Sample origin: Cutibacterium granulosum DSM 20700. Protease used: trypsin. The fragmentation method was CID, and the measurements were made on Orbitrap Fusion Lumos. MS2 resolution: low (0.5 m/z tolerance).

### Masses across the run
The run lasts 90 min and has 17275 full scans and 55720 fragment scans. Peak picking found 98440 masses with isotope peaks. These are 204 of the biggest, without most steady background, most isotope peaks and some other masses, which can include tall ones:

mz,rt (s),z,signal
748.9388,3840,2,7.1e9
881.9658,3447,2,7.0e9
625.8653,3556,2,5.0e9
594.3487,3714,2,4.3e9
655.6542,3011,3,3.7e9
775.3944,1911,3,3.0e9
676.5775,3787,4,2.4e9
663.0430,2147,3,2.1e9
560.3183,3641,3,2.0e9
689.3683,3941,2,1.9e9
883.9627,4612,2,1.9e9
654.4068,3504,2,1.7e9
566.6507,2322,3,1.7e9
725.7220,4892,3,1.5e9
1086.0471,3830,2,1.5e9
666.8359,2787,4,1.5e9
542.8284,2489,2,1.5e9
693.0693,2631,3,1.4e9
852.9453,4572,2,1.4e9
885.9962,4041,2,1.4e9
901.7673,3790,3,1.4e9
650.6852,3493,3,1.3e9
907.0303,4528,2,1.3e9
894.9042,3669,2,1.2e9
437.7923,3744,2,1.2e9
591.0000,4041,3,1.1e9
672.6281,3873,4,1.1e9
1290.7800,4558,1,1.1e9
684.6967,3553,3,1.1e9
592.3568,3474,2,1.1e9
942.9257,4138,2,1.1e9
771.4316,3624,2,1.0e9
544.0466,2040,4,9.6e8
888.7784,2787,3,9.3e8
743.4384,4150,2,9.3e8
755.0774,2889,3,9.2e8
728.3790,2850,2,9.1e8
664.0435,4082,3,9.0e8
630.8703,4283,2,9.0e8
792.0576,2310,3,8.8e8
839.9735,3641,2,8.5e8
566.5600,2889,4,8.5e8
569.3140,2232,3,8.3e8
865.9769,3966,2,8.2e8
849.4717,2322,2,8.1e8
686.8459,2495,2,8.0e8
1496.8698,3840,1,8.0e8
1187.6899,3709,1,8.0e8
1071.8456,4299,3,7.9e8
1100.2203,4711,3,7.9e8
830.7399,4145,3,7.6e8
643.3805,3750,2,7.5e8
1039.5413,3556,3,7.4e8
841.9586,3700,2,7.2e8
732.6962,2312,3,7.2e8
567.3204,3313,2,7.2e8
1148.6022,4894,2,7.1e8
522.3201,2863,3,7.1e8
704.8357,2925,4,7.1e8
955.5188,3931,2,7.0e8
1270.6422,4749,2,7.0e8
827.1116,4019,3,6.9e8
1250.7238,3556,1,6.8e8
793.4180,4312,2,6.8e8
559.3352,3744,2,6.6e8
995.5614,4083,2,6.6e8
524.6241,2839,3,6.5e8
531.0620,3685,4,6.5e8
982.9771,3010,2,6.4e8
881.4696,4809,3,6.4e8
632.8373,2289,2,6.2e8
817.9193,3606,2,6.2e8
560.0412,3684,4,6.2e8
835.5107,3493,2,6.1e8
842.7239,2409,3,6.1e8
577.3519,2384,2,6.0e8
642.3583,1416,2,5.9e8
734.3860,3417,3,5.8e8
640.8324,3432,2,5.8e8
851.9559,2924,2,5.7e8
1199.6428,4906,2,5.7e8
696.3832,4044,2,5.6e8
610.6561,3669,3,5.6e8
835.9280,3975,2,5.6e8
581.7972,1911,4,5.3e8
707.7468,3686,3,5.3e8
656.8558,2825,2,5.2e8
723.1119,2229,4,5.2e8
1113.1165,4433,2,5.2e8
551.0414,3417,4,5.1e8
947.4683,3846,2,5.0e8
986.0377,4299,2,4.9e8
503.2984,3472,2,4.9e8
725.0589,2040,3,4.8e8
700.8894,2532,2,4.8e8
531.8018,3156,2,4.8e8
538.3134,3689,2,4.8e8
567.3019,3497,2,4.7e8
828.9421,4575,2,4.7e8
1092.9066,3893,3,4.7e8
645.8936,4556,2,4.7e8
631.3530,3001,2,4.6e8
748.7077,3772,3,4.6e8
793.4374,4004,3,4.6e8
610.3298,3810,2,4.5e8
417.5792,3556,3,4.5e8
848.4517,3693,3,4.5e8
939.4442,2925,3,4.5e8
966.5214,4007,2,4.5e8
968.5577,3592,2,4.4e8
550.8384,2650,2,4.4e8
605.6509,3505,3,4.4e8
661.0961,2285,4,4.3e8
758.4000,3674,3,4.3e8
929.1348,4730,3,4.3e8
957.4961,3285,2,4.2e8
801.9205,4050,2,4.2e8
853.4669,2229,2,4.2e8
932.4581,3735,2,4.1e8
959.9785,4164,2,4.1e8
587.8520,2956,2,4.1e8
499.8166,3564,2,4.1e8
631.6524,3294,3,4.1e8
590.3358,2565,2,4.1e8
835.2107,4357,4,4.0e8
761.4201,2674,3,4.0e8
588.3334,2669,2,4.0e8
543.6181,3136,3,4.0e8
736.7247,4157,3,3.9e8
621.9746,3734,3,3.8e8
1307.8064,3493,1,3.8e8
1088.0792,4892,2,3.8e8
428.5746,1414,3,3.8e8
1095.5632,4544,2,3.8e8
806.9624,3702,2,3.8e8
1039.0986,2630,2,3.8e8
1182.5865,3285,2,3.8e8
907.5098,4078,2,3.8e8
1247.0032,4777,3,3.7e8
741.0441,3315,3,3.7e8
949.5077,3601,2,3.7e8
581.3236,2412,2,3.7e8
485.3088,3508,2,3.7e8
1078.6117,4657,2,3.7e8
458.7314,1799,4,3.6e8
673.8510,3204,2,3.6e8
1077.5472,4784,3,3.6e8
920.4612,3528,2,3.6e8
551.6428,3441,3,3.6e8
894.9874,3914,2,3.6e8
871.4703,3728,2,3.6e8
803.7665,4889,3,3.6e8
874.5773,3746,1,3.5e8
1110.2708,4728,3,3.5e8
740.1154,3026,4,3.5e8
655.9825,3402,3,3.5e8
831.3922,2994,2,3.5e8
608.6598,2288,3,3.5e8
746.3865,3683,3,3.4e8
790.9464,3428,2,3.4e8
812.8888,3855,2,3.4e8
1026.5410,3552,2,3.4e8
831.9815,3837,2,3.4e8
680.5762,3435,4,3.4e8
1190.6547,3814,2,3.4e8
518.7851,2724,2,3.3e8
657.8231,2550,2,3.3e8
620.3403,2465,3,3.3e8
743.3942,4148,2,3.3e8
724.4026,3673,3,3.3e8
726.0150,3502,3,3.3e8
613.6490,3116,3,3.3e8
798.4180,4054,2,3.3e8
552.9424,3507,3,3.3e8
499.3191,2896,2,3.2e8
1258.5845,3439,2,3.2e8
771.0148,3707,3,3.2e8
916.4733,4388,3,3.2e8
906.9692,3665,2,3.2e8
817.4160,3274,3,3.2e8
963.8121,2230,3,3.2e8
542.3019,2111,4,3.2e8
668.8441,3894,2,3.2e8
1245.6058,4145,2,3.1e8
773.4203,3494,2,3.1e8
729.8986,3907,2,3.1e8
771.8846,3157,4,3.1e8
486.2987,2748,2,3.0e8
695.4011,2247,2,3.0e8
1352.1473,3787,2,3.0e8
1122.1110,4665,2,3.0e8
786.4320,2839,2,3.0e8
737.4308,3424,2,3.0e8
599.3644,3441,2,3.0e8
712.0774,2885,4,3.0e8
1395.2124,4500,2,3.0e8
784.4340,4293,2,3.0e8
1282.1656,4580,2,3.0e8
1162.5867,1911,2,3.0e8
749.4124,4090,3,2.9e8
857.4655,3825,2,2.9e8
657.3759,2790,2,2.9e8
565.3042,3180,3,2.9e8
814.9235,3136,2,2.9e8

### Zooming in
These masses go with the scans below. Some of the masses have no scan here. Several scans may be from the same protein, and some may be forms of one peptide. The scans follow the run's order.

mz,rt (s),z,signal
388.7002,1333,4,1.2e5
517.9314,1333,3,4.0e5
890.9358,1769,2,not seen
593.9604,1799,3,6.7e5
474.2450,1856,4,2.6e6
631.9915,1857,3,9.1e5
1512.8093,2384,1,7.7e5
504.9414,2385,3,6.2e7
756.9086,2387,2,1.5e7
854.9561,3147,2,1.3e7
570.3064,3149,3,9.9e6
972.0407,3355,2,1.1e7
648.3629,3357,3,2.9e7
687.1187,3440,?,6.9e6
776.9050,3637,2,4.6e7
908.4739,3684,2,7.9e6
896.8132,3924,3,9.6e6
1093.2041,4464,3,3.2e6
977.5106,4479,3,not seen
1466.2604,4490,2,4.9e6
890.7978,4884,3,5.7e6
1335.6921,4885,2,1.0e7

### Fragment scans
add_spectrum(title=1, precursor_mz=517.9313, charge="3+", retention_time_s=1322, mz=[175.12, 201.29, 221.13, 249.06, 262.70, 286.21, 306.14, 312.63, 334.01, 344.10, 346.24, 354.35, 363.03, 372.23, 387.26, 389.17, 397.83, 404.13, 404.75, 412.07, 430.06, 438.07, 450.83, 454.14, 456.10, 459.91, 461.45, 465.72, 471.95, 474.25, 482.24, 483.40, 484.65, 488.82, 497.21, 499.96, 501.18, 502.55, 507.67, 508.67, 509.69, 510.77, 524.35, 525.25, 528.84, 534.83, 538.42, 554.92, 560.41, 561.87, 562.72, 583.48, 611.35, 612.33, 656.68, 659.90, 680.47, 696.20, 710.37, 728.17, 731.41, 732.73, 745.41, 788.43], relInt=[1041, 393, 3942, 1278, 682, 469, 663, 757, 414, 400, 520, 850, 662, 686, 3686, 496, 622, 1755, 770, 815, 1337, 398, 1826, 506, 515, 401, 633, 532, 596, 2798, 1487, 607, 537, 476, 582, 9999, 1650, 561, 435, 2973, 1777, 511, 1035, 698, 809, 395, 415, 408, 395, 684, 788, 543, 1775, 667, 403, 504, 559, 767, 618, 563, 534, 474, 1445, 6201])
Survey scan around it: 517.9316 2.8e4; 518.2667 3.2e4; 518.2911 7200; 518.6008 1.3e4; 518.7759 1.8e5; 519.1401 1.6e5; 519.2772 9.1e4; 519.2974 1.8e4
Peak labels: 175.12 = y1 or a2; 387.26 = y3; 404.13 = y7^2+; 430.06 = b8^2+; 450.83 = y12^3+; 524.35 = y4; 561.87 = y10^2+; 611.35 = y11^2+; 745.41 = b7
ID: SDKVEADLAVHPDR - 99%
From: Tryptophan--tRNA ligase (L860_03625, A0A9X5LTV3)

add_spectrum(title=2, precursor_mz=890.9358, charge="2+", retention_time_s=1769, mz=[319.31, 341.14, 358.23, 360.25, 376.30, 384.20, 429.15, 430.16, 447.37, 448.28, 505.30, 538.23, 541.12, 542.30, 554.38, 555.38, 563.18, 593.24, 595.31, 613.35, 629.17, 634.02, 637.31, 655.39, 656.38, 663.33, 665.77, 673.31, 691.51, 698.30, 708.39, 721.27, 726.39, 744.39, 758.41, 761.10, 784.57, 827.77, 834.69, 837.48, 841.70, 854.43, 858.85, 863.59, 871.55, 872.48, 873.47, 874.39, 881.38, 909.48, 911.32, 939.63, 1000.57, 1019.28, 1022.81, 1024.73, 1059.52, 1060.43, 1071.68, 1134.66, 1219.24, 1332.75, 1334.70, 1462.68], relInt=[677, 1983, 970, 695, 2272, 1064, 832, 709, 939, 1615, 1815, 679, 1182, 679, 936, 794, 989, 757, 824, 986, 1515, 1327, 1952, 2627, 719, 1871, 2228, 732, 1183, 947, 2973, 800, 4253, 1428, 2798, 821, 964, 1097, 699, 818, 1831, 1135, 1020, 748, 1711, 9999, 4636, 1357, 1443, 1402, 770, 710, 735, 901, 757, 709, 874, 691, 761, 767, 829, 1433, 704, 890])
Peak labels: 319.31 = y3; 448.28 = y4; 563.18 = y5; 721.27 = y7; 758.41 = b7; 854.43 = b8-NH3; 871.55 = b8; 881.38 = precursor-H2O^2+; 909.48 = y9; 1059.52 = b10; 1060.43 = b10 isotope; 1134.66 = y11-NH3; 1332.75 = b13; 1462.68 = y14-NH3
ID: SRGNTIELGMSADETAK as its M+1 isotope - 99%
From: Tryptophan--tRNA ligase (L860_03625, A0A9X5LTV3)

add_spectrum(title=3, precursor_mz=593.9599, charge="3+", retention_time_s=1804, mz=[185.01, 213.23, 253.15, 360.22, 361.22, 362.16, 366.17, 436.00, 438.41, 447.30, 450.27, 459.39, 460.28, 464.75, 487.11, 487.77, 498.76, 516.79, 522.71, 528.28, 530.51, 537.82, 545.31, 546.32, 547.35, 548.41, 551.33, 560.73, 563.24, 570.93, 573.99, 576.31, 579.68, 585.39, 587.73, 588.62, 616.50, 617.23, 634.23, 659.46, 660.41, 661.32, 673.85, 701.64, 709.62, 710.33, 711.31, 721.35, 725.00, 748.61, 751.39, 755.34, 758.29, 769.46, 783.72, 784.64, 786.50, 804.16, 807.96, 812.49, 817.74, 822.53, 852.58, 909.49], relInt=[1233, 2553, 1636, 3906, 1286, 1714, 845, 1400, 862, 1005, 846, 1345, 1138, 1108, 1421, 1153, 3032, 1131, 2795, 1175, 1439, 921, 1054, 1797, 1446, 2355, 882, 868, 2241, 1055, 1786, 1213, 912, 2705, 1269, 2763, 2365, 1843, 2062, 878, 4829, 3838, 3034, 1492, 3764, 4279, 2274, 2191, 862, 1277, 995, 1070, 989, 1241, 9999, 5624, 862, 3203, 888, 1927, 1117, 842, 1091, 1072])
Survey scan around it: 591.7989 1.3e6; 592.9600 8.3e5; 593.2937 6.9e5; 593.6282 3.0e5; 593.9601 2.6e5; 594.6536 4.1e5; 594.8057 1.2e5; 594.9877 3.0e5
Peak labels: 464.75 = b9^2+; 530.51 = b10^2+; 563.24 = y5; 573.99 = b11^2+; 576.31 = y11^2+; 617.23 = y6-NH3; 634.23 = y6; 721.35 = y7; 758.29 = b7; 909.49 = y9
ID: SRGNTIELGMSADETAK - 85%
From: Tryptophan--tRNA ligase (L860_03625, A0A9X5LTV3)

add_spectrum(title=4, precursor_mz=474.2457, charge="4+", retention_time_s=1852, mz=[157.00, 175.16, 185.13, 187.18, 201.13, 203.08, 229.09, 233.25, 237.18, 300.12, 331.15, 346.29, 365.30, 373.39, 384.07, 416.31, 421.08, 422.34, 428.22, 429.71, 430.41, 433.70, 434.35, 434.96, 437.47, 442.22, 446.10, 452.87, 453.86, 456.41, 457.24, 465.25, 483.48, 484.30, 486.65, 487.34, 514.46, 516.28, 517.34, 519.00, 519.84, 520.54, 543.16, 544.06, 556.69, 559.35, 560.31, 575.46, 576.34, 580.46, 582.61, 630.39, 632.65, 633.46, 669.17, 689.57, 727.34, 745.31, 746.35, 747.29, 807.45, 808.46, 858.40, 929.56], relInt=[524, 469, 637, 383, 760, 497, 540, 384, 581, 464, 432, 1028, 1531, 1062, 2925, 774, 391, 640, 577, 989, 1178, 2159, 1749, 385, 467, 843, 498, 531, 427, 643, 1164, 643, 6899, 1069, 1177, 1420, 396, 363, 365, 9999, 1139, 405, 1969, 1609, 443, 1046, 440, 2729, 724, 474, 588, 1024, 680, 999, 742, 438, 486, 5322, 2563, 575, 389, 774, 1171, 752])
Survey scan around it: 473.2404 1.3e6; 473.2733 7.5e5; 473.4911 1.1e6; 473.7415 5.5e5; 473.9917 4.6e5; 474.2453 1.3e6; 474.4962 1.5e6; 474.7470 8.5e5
Against scan 1, the neutral mass is about 342.18 Da heavier. Recurring here: that scan's b7 and b8^2+. Moved by the same mass, divided by the ion's charge: scan 1's y7^2+ to 575.46 (y9^2+ here).
Peak labels: 185.13 = b2-H2O; 203.08 = b2; 331.15 = b3; 346.29 = y8^3+; 365.30 = y5^2+; 373.39 = b7^2+; 384.07 = y9^3+; 429.71 = b8^2+; 433.70 = y6^2+; 465.25 = b9^2+; 483.48 = y7^2+; 517.34 = y3; 519.00 = y8^2+; 559.35 = b5; 560.31 = b5 isotope; 575.46 = y9^2+; 630.39 = b6; 689.57 = b13^2+; 745.31 = b7; 746.35 = b7 isotope; 858.40 = b8; 929.56 = b9
ID: SDKVEADLAVHPDRWR - 99%
From: Tryptophan--tRNA ligase (L860_03625, A0A9X5LTV3)

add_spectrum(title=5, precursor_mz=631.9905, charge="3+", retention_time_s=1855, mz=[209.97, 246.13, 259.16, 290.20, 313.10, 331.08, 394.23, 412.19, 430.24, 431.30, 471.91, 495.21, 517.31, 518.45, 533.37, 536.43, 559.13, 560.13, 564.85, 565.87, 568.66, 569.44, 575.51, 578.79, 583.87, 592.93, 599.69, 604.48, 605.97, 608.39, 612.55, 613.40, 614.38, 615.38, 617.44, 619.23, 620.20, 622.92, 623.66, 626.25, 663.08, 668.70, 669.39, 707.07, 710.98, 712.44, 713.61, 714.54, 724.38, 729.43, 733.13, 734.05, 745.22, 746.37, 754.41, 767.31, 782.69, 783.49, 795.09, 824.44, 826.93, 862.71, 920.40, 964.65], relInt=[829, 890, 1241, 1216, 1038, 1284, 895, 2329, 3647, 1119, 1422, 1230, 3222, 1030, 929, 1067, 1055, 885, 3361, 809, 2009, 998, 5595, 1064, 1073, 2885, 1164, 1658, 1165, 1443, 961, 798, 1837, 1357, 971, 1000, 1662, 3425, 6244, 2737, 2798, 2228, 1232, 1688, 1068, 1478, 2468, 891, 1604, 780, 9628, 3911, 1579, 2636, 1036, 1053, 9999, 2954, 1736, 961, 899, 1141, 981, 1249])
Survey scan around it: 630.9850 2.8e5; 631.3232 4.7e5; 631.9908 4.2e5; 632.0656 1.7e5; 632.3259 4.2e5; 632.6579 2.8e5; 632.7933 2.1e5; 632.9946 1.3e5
Same neutral mass as scan 4, at another charge and at about the same time. Shared peaks include scan 4's b3, b5, b7, y3 and y9^2+.
Peak labels: 313.10 = b3-H2O; 331.08 = b3; 412.19 = b4-H2O; 430.24 = b4; 431.30 = b4 isotope; 517.31 = y3; 518.45 = y3 isotope; 559.13 = b5; 564.85 = y14^3+; 575.51 = y9^2+; 622.92 = b12-H2O^2+; 626.25 = precursor-H2O^3+; 668.70 = y11^2+; 729.43 = y5; 733.13 = y12^2+; 745.22 = b7; 767.31 = b14^2+; 782.69 = y13^2+
ID: SDKVEADLAVHPDRWR - 99%
From: Tryptophan--tRNA ligase (L860_03625, A0A9X5LTV3)

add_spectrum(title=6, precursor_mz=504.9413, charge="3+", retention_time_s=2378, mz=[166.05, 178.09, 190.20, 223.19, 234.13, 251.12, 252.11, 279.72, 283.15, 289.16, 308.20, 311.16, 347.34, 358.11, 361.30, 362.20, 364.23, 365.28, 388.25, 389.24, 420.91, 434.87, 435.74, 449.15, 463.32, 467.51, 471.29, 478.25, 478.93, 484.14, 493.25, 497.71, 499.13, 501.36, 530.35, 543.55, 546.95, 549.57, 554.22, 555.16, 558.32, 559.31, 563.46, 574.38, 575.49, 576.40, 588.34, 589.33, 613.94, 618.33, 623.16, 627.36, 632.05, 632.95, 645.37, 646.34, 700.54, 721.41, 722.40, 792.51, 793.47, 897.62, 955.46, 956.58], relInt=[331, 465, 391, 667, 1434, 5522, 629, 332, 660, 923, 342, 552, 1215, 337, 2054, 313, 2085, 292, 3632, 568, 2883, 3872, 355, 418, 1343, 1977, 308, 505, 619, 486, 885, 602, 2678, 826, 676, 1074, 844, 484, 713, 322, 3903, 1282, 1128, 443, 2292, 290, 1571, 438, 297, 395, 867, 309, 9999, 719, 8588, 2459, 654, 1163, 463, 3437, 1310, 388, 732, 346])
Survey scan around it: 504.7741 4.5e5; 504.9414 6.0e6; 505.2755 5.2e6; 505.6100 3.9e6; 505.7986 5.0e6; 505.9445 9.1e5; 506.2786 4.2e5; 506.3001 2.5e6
Peak labels: 223.19 = a2; 234.13 = b2-NH3; 251.12 = b2; 279.72 = b5^2+; 289.16 = y2; 361.30 = b6^2+; 364.23 = b3; 365.28 = b3 isotope; 388.25 = y3; 389.24 = y3 isotope; 434.87 = b7^2+; 463.32 = b8^2+; 467.51 = y12^3+; 478.25 = y8^2+; 499.13 = precursor-H2O^3+; 501.36 = y4; 530.35 = a5; 546.95 = y9^2+; 558.32 = b5; 559.31 = b5 isotope; 563.46 = b10^2+; 575.49 = y10^2+; 588.34 = y5; 589.33 = y5 isotope; 627.36 = y6-H2O; 632.05 = y11^2+; 645.37 = y6; 646.34 = y6 isotope; 700.54 = y12^2+; 721.41 = b6; 722.40 = b6 isotope; 792.51 = y7; 793.47 = y7 isotope; 955.46 = y8; 956.58 = y8 isotope
ID: LHIGHYFGSLVNR - 99%
From: Tryptophan--tRNA ligase (L860_03625, A0A9X5LTV3)

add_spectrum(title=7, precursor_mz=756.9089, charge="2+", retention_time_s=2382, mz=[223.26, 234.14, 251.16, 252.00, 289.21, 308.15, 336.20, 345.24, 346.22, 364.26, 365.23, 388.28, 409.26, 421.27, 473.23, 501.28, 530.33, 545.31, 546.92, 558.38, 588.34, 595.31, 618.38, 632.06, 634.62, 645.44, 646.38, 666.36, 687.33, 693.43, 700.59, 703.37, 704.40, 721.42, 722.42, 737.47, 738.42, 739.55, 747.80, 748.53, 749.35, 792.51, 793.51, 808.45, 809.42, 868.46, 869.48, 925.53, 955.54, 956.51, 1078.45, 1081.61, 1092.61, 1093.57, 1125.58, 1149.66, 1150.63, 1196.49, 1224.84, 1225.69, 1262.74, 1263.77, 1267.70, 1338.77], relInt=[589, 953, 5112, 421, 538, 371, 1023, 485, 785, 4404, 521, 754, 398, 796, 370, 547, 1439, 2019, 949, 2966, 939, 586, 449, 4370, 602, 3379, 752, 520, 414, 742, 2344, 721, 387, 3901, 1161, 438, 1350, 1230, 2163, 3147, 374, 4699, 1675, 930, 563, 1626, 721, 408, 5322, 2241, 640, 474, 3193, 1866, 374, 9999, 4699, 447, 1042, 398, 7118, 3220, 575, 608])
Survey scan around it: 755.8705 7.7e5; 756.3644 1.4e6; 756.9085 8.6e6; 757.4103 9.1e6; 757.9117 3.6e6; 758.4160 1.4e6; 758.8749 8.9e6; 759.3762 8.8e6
Same neutral mass as scan 6, at another charge and at about the same time. Recurring here: that scan's y4, y5, y6, y7, y8, y9^2+, y11^2+ and y12^2+.
Peak labels: 223.26 = a2; 234.14 = b2-NH3; 251.16 = b2; 289.21 = y2; 336.20 = a3; 346.22 = b3-H2O; 364.26 = b3; 365.23 = b3 isotope; 388.28 = y3; 421.27 = b4; 501.28 = y4; 530.33 = a5; 546.92 = y9^2+; 558.38 = b5; 588.34 = y5; 632.06 = y11^2+; 645.44 = y6; 646.38 = y6 isotope; 693.43 = a6; 700.59 = y12^2+; 703.37 = b6-H2O; 721.42 = b6; 722.42 = b6 isotope; 747.80 = precursor-H2O^2+; 792.51 = y7; 793.51 = y7 isotope; 868.46 = b7; 869.48 = b7 isotope; 925.53 = b8; 955.54 = y8; 956.51 = y8 isotope; 1092.61 = y9; 1093.57 = y9 isotope; 1125.58 = b10; 1149.66 = y10; 1150.63 = y10 isotope; 1224.84 = b11; 1225.69 = b11 isotope; 1262.74 = y11; 1263.77 = y11 isotope; 1338.77 = b12
ID: LHIGHYFGSLVNR - 99%
From: Tryptophan--tRNA ligase (L860_03625, A0A9X5LTV3)

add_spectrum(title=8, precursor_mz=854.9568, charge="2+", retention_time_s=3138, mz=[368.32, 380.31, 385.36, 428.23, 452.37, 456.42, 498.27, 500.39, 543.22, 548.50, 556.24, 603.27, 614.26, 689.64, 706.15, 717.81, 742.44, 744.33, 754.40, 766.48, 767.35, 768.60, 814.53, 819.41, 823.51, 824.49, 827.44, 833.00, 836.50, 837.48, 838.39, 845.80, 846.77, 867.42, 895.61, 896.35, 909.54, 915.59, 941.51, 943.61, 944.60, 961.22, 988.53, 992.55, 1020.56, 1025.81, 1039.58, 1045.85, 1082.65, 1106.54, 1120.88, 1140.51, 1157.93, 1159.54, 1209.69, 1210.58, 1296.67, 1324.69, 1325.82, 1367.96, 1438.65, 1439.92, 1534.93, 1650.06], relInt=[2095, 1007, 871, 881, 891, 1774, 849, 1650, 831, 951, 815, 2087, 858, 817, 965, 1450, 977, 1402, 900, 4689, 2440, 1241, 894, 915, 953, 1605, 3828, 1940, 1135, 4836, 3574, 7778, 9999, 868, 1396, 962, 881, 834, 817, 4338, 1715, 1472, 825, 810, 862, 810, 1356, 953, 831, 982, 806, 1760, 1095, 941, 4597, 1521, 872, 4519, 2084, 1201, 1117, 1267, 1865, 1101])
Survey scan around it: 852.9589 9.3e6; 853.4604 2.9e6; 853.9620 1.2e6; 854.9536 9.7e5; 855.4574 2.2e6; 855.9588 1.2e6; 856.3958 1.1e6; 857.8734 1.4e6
Peak labels: 368.32 = y3-NH3; 385.36 = y3; 456.42 = y4; 500.39 = b4; 766.48 = y6; 767.35 = y6 isotope; 814.53 = b7; 845.80 = precursor-H2O^2+; 895.61 = y7; 915.59 = a8; 943.61 = b8; 944.60 = b8 isotope; 992.55 = y8-NH3; 1106.54 = b9; 1209.69 = y10; 1210.58 = y10 isotope; 1324.69 = b11; 1325.82 = b11 isotope; 1439.92 = y12; 1534.93 = b13
ID: RLTESLNEYFAPIR - 99%
From: Tryptophan--tRNA ligase (L860_03625, A0A9X5LTV3)

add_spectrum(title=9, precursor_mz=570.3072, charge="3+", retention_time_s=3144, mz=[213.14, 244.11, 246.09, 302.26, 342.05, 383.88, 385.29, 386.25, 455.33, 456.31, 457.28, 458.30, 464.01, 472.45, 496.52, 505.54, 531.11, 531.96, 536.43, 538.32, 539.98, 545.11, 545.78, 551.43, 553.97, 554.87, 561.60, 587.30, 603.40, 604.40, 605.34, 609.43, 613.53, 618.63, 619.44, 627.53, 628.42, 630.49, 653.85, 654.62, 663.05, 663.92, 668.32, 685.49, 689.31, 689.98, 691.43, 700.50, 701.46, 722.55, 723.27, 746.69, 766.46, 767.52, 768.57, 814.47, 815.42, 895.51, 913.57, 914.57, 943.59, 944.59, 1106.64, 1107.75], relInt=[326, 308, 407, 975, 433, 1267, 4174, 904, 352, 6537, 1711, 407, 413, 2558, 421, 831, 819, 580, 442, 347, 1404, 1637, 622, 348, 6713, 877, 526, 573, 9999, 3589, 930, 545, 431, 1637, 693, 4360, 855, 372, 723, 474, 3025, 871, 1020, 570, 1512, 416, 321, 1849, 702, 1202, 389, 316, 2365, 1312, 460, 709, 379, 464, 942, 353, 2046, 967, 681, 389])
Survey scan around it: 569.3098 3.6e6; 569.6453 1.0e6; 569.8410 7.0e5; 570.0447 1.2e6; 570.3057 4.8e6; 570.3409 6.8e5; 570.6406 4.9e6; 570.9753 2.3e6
Same neutral mass as scan 8, in a different charge state and at about the same time. Recurring here: that scan's b7, b8, b9, y3, y4, y6 and y7.
Peak labels: 302.26 = y5^2+; 383.88 = y6^2+; 385.29 = y3; 386.25 = y3 isotope; 456.31 = y4; 457.28 = y4 isotope; 472.45 = b8^2+; 505.54 = y8^2+; 553.97 = b9^2+; 587.30 = b5; 603.40 = y5; 604.40 = y5 isotope; 627.53 = b10^2+; 653.85 = b11-H2O^2+; 663.05 = b11^2+; 700.50 = b6; 701.46 = b6 isotope; 766.46 = y6; 767.52 = y6 isotope; 814.47 = b7; 815.42 = b7 isotope; 895.51 = y7; 943.59 = b8; 944.59 = b8 isotope; 1106.64 = b9; 1107.75 = b9 isotope
ID: RLTESLNEYFAPIR - 99%
From: Tryptophan--tRNA ligase (L860_03625, A0A9X5LTV3)

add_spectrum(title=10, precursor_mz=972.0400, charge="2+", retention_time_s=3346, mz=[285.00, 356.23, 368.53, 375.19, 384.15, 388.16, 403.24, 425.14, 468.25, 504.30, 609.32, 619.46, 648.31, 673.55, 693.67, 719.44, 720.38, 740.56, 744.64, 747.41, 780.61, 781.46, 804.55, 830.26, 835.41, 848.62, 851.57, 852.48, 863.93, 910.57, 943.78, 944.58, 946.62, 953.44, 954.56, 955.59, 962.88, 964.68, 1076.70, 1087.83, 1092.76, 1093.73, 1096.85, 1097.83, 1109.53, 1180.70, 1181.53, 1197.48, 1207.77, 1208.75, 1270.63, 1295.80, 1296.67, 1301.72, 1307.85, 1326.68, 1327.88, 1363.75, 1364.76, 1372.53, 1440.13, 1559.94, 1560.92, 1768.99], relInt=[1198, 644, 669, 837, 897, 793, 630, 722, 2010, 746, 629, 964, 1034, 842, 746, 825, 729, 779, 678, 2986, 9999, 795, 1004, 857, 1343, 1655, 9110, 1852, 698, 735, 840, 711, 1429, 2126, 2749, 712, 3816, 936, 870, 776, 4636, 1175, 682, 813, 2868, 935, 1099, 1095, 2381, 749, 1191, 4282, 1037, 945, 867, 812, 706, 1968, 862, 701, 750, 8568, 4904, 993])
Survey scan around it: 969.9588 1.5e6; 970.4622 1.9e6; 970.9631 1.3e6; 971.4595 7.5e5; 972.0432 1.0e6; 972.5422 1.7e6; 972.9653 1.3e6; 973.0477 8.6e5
Peak labels: 356.23 = a4; 375.19 = y3; 504.30 = y4; 609.32 = a7; 619.46 = b7-H2O; 673.55 = y12-H2O^2+; 719.44 = b8-NH3; 780.61 = y14^2+; 830.26 = y15^2+; 851.57 = y7 or b9; 946.62 = y8-H2O; 962.88 = precursor-H2O^2+; 964.68 = y8; 1092.76 = y9; 1093.73 = y9 isotope; 1207.77 = y10; 1208.75 = y10 isotope; 1326.68 = b13; 1363.75 = y12; 1364.76 = y12 isotope; 1559.94 = y14; 1560.92 = y14 isotope; 1768.99 = b17
ID: ANVVPVGVDQLPHIEVTR - 99%
From: Tryptophan--tRNA ligase (L860_03625, A0A9X5LTV3)

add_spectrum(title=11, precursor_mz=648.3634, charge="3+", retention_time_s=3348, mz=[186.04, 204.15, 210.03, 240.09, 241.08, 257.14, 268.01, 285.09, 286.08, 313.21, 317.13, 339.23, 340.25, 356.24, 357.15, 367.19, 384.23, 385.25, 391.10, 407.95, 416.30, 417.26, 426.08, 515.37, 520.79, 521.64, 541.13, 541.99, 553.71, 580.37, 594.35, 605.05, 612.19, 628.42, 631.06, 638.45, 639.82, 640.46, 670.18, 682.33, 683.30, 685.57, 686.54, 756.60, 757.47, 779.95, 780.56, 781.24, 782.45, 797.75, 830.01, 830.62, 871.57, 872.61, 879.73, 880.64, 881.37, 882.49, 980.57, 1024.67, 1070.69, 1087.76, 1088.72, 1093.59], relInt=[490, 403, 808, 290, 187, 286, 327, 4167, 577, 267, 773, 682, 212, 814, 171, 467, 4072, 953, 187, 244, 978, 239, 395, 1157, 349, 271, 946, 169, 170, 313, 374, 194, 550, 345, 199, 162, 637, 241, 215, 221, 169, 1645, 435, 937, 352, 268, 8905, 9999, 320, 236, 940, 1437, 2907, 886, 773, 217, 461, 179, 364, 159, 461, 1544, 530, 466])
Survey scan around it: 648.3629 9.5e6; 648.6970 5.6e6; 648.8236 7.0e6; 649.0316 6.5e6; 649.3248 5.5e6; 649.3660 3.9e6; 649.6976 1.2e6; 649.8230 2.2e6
Peak labels: 186.04 = b2; 257.14 = a3; 268.01 = b3-NH3; 285.09 = b3; 356.24 = a4; 367.19 = b4-NH3; 384.23 = b4; 385.25 = b4 isotope; 580.37 = b6; 682.33 = y12^2+; 780.56 = y14^2+; 830.01 = y15^2+; 879.73 = y16^2+
ID: ANVVPVGVDQLPHIEVTR - 90%
From: Tryptophan--tRNA ligase (L860_03625, A0A9X5LTV3)

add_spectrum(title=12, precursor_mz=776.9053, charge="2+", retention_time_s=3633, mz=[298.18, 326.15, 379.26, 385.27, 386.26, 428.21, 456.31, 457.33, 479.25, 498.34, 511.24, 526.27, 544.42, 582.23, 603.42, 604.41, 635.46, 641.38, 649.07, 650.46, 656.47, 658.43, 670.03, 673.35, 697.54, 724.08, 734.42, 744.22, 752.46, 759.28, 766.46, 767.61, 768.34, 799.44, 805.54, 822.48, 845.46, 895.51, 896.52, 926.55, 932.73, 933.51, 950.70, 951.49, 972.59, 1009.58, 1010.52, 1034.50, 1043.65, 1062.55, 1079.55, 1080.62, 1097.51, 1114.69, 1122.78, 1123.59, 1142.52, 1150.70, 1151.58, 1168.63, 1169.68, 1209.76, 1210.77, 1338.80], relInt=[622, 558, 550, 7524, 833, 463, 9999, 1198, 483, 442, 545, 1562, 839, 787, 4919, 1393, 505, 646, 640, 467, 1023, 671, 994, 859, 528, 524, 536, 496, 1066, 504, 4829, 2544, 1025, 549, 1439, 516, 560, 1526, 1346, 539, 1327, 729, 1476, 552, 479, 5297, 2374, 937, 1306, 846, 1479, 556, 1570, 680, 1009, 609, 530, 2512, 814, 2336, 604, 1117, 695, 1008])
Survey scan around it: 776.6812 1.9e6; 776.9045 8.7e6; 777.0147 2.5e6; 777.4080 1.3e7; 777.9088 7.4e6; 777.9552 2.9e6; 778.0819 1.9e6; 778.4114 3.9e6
Against scan 8, this peptide measures about 156.10 Da lighter. The peaks in common include scan 8's y3, y4, y6, y7 and y10. Shifted by that mass: that scan's b7 to 658.43 (b6 here), b11 to 1168.63 (b10 here).
Peak labels: 326.15 = b3-H2O; 385.27 = y3; 386.26 = y3 isotope; 456.31 = y4; 457.33 = y4 isotope; 526.27 = b5-H2O; 544.42 = b5; 603.42 = y5; 604.41 = y5 isotope; 641.38 = b6-NH3; 658.43 = b6; 670.03 = y11^2+; 766.46 = y6; 767.61 = y6 isotope; 895.51 = y7; 1009.58 = y8; 1010.52 = y8 isotope; 1079.55 = b9-H2O; 1097.51 = b9; 1122.78 = y9; 1123.59 = y9 isotope; 1168.63 = b10; 1169.68 = b10 isotope; 1209.76 = y10; 1210.77 = y10 isotope; 1338.80 = y11
ID: LTESLNEYFAPIR - 99%
From: Tryptophan--tRNA ligase (L860_03625, A0A9X5LTV3)

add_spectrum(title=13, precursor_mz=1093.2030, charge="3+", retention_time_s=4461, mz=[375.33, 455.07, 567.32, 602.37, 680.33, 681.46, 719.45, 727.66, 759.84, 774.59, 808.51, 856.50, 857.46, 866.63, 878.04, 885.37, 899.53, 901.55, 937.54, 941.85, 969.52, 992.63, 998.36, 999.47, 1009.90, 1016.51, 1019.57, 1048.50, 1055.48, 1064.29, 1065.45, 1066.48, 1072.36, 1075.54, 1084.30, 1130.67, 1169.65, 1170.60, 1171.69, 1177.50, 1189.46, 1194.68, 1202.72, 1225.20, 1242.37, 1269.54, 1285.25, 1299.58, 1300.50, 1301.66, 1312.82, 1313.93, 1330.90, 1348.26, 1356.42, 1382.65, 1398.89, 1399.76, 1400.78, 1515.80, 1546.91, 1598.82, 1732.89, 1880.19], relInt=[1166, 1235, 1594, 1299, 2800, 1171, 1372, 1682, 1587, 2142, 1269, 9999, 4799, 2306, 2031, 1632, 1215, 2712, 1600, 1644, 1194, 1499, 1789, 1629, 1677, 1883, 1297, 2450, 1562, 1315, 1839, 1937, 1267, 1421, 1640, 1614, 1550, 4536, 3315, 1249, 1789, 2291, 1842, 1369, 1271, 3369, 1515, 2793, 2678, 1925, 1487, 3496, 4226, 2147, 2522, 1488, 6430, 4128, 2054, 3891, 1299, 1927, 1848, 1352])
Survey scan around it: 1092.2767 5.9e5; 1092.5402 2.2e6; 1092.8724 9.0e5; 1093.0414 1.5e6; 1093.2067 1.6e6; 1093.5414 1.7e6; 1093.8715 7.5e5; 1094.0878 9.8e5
Peak labels: 567.32 = y4; 680.33 = y5; 681.46 = y5 isotope; 866.63 = y7 or b16^2+; 901.55 = b8; 937.54 = y8; 1170.60 = b21^2+; 1202.72 = y10; 1299.58 = b24^2+; 1398.89 = y12; 1399.76 = y12 isotope
ID: DELANSDRPMSGLMLTFPVHQAADILFC[Carbamidomethyl]K as its M+1 isotope - 35%; alternatively DELAN[Deamidated]SDRPMSGLMLTFPVHQAADILFC[Carbamidomethyl]K - 20%; alternatively DELANSDRPMSGLMLTFPVHQ[Deamidated]AADILFC[Carbamidomethyl]K - 10%
From: Tryptophan--tRNA ligase (L860_03625, A0A9X5LTV3), if the peptide is right

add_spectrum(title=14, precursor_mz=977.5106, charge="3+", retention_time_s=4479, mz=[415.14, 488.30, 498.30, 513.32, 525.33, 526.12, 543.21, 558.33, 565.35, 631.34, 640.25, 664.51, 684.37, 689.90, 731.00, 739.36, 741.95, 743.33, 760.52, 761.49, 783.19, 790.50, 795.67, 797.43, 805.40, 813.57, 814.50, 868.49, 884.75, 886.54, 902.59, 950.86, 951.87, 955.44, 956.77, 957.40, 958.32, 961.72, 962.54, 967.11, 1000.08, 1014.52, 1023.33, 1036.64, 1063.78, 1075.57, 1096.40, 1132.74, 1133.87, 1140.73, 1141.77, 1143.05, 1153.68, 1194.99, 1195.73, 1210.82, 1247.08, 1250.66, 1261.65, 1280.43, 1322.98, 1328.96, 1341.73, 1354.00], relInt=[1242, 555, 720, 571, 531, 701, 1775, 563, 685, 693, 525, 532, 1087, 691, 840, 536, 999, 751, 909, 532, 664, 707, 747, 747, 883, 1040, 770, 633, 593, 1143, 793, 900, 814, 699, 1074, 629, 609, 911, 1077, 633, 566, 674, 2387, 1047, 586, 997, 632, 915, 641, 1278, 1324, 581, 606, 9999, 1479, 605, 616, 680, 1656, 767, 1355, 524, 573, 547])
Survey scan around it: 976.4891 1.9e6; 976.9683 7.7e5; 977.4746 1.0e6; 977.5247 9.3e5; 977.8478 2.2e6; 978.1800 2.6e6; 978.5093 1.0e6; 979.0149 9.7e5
Peak labels: 415.14 = b4; 525.33 = b5-H2O; 543.21 = b5; 640.25 = b6; 739.36 = b7; 868.49 = b8-H2O; 886.54 = b8; 1023.33 = y20^2+; 1036.64 = y10; 1194.99 = y23^2+; 1322.98 = y25^2+
ID: VDAEQPVFPEPEALLSATPHVLGLDGTK - 90%
From: Tryptophan--tRNA ligase (L860_03625, A0A9X5LTV3)

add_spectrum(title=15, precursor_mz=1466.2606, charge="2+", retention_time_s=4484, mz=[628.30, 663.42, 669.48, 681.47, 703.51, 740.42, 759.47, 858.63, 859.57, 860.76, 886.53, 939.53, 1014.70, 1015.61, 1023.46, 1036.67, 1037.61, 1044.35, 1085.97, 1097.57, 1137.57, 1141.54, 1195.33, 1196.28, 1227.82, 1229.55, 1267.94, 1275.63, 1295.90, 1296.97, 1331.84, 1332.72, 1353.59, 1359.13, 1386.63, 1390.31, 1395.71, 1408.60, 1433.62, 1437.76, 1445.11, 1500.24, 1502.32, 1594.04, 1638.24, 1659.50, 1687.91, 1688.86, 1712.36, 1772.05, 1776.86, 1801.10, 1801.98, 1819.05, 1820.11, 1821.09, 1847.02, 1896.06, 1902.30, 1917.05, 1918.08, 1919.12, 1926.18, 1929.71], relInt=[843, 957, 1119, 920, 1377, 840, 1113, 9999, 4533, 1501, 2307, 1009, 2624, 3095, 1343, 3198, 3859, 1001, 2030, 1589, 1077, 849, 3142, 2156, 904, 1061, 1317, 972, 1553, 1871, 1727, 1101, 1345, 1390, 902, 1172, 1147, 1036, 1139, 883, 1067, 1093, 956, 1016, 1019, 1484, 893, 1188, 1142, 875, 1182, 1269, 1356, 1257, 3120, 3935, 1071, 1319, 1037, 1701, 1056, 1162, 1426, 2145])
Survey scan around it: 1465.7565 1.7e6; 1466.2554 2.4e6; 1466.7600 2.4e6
Peak labels: 703.51 = y7; 740.42 = b7; 939.53 = y9; 1023.46 = y20^2+; 1036.67 = y10; 1137.57 = y11; 1295.90 = y13; 1776.86 = b17-H2O; 1801.10 = y18-H2O; 1801.98 = y18-H2O isotope; 1819.05 = y18; 1896.06 = b18
ID: VDAEQ[Deamidated]PVFPEPEALLSATPHVLGLDGTK - 70%; alternatively VDAEQPVFPEPEALLSATPHVLGLDGTK as its M+1 isotope - 15%
The 1 Da shift has two readings: isotope or deamidation.
From: Tryptophan--tRNA ligase (L860_03625, A0A9X5LTV3)

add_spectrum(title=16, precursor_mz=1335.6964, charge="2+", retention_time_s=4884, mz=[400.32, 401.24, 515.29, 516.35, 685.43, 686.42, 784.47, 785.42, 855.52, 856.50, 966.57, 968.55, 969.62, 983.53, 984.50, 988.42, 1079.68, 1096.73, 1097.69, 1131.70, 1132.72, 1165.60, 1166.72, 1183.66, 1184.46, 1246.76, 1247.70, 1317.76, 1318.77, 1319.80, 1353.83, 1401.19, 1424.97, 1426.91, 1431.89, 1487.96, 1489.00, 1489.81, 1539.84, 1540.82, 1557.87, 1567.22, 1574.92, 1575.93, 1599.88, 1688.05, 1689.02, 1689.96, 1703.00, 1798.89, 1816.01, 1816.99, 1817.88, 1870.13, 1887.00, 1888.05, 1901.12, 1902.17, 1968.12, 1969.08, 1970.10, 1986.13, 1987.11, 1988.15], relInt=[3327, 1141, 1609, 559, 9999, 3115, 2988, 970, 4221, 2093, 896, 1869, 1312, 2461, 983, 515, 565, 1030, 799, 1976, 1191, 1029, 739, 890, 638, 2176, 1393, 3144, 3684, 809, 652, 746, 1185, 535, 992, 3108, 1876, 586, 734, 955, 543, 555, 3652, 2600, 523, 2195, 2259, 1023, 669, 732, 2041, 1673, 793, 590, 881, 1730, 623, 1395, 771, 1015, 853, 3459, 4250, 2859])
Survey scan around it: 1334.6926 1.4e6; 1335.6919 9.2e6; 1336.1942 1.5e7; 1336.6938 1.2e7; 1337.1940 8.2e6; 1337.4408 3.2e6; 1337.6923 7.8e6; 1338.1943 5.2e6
Peak labels: 400.32 = y3; 401.24 = y3 isotope; 515.29 = y4; 516.35 = y4 isotope; 685.43 = y6; 686.42 = y6 isotope; 784.47 = y7; 785.42 = y7 isotope; 855.52 = y8; 966.57 = b10-NH3; 968.55 = y9; 969.62 = y9 isotope; 983.53 = b10; 984.50 = b10 isotope; 1096.73 = b11; 1097.69 = b11 isotope; 1131.70 = y10; 1132.72 = y10 isotope; 1165.60 = b12-H2O; 1183.66 = b12; 1184.46 = b12 isotope; 1246.76 = y11; 1247.70 = y11 isotope; 1317.76 = y12; 1353.83 = b14; 1424.97 = b15; 1487.96 = y14; 1489.00 = y14 isotope; 1539.84 = b16; 1557.87 = y15-NH3; 1574.92 = y15; 1575.93 = y15 isotope; 1688.05 = y16; 1689.02 = y16 isotope; 1703.00 = b17; 1798.89 = b18-NH3; 1816.01 = b18; 1816.99 = b18 isotope; 1870.13 = b19-NH3; 1887.00 = b19; 1901.12 = y18; 1968.12 = b20-H2O; 1969.08 = b20-NH3; 1970.10 = b20-NH3 isotope; 1986.13 = b20; 1987.11 = b20 isotope
ID: DGVGAIQENVLSGLADYLAVGIDPQR - 99%
From: Tryptophan--tRNA ligase (L860_03625, A0A9X5LTV3)

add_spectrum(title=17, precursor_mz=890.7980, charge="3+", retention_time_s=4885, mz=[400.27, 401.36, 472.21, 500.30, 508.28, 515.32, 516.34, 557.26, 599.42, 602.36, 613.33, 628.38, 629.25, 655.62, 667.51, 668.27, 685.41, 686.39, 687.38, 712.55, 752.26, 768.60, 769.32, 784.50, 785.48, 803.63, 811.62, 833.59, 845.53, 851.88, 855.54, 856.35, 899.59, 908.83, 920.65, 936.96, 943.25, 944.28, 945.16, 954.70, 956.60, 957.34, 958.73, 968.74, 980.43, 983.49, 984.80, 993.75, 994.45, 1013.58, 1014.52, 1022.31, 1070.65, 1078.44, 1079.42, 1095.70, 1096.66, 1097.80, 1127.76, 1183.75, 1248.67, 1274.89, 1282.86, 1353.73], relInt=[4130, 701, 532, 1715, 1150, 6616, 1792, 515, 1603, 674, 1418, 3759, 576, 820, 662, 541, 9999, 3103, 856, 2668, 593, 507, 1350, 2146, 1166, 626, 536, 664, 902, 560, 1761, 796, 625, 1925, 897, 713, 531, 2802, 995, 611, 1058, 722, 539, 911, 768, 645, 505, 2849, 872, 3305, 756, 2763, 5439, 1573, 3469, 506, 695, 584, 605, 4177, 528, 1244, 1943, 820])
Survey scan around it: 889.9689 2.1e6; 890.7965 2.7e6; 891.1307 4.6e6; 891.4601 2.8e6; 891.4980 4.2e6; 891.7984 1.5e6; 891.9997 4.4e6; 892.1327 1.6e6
Same neutral mass as scan 16, at another charge and at about the same time. Recurring here: scan 16's b11, b12, b14, y4, y6, y7, y8 and y9.
Peak labels: 400.27 = y3 or b5; 515.32 = y4; 516.34 = y4 isotope; 628.38 = y5; 629.25 = y5 isotope; 667.51 = y6-H2O; 685.41 = y6; 686.39 = y6 isotope; 784.50 = y7; 785.48 = y7 isotope; 851.88 = b17^2+; 855.54 = y8; 856.35 = y8 isotope; 899.59 = b18-H2O^2+; 908.83 = b18^2+; 944.28 = b19^2+; 968.74 = y9; 983.49 = b10; 993.75 = b20^2+; 1022.31 = b21^2+; 1070.65 = y20-H2O^2+; 1079.42 = y20^2+; 1096.66 = b11; 1097.80 = b11 isotope; 1183.75 = b12; 1248.67 = b25^2+; 1353.73 = b14
ID: DGVGAIQENVLSGLADYLAVGIDPQR - 90%
From: Tryptophan--tRNA ligase (L860_03625, A0A9X5LTV3)

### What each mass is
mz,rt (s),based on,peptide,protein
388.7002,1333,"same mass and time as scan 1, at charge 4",SDKVEADLAVHPDR,Tryptophan--tRNA ligase (A0A9X5LTV3)
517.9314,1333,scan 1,SDKVEADLAVHPDR,Tryptophan--tRNA ligase (A0A9X5LTV3)
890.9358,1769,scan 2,SRGNTIELGMSADETAK as its M+1 isotope,Tryptophan--tRNA ligase (A0A9X5LTV3)
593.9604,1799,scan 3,SRGNTIELGMSADETAK,Tryptophan--tRNA ligase (A0A9X5LTV3)
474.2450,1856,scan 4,SDKVEADLAVHPDRWR,Tryptophan--tRNA ligase (A0A9X5LTV3)
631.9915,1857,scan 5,SDKVEADLAVHPDRWR,Tryptophan--tRNA ligase (A0A9X5LTV3)
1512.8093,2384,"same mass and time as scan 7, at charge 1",LHIGHYFGSLVNR,Tryptophan--tRNA ligase (A0A9X5LTV3)
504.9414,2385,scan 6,LHIGHYFGSLVNR,Tryptophan--tRNA ligase (A0A9X5LTV3)
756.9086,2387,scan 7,LHIGHYFGSLVNR,Tryptophan--tRNA ligase (A0A9X5LTV3)
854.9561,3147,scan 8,RLTESLNEYFAPIR,Tryptophan--tRNA ligase (A0A9X5LTV3)
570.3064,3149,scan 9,RLTESLNEYFAPIR,Tryptophan--tRNA ligase (A0A9X5LTV3)
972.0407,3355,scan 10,ANVVPVGVDQLPHIEVTR,Tryptophan--tRNA ligase (A0A9X5LTV3)
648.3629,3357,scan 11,ANVVPVGVDQLPHIEVTR,Tryptophan--tRNA ligase (A0A9X5LTV3)
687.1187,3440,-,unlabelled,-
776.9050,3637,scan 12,LTESLNEYFAPIR,Tryptophan--tRNA ligase (A0A9X5LTV3)
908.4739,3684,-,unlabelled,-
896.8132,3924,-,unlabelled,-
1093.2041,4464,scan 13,DELANSDRPMSGLMLTFPVHQAADILFC[Carbamidomethyl]K as its M+1 isotope (only a guess),"Tryptophan--tRNA ligase (A0A9X5LTV3), if the peptide is right"
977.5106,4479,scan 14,VDAEQPVFPEPEALLSATPHVLGLDGTK,Tryptophan--tRNA ligase (A0A9X5LTV3)
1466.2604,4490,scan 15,VDAEQ[Deamidated]PVFPEPEALLSATPHVLGLDGTK (uncertain),Tryptophan--tRNA ligase (A0A9X5LTV3)
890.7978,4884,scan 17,DGVGAIQENVLSGLADYLAVGIDPQR,Tryptophan--tRNA ligase (A0A9X5LTV3)
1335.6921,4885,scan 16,DGVGAIQENVLSGLADYLAVGIDPQR,Tryptophan--tRNA ligase (A0A9X5LTV3)

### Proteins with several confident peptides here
- Scans 1, 2, 3, 4, 5, 6, 7, 8, 9, 10, 11, 12, 14, 15, 16 and 17: 9 peptides of Tryptophan--tRNA ligase (L860_03625, A0A9X5LTV3). These scans cover residues 21-36, 47-59, 83-108, 173-190, 203-230, 234-250 and 306-319 of its 362 residues. Scan 13 may belong here too.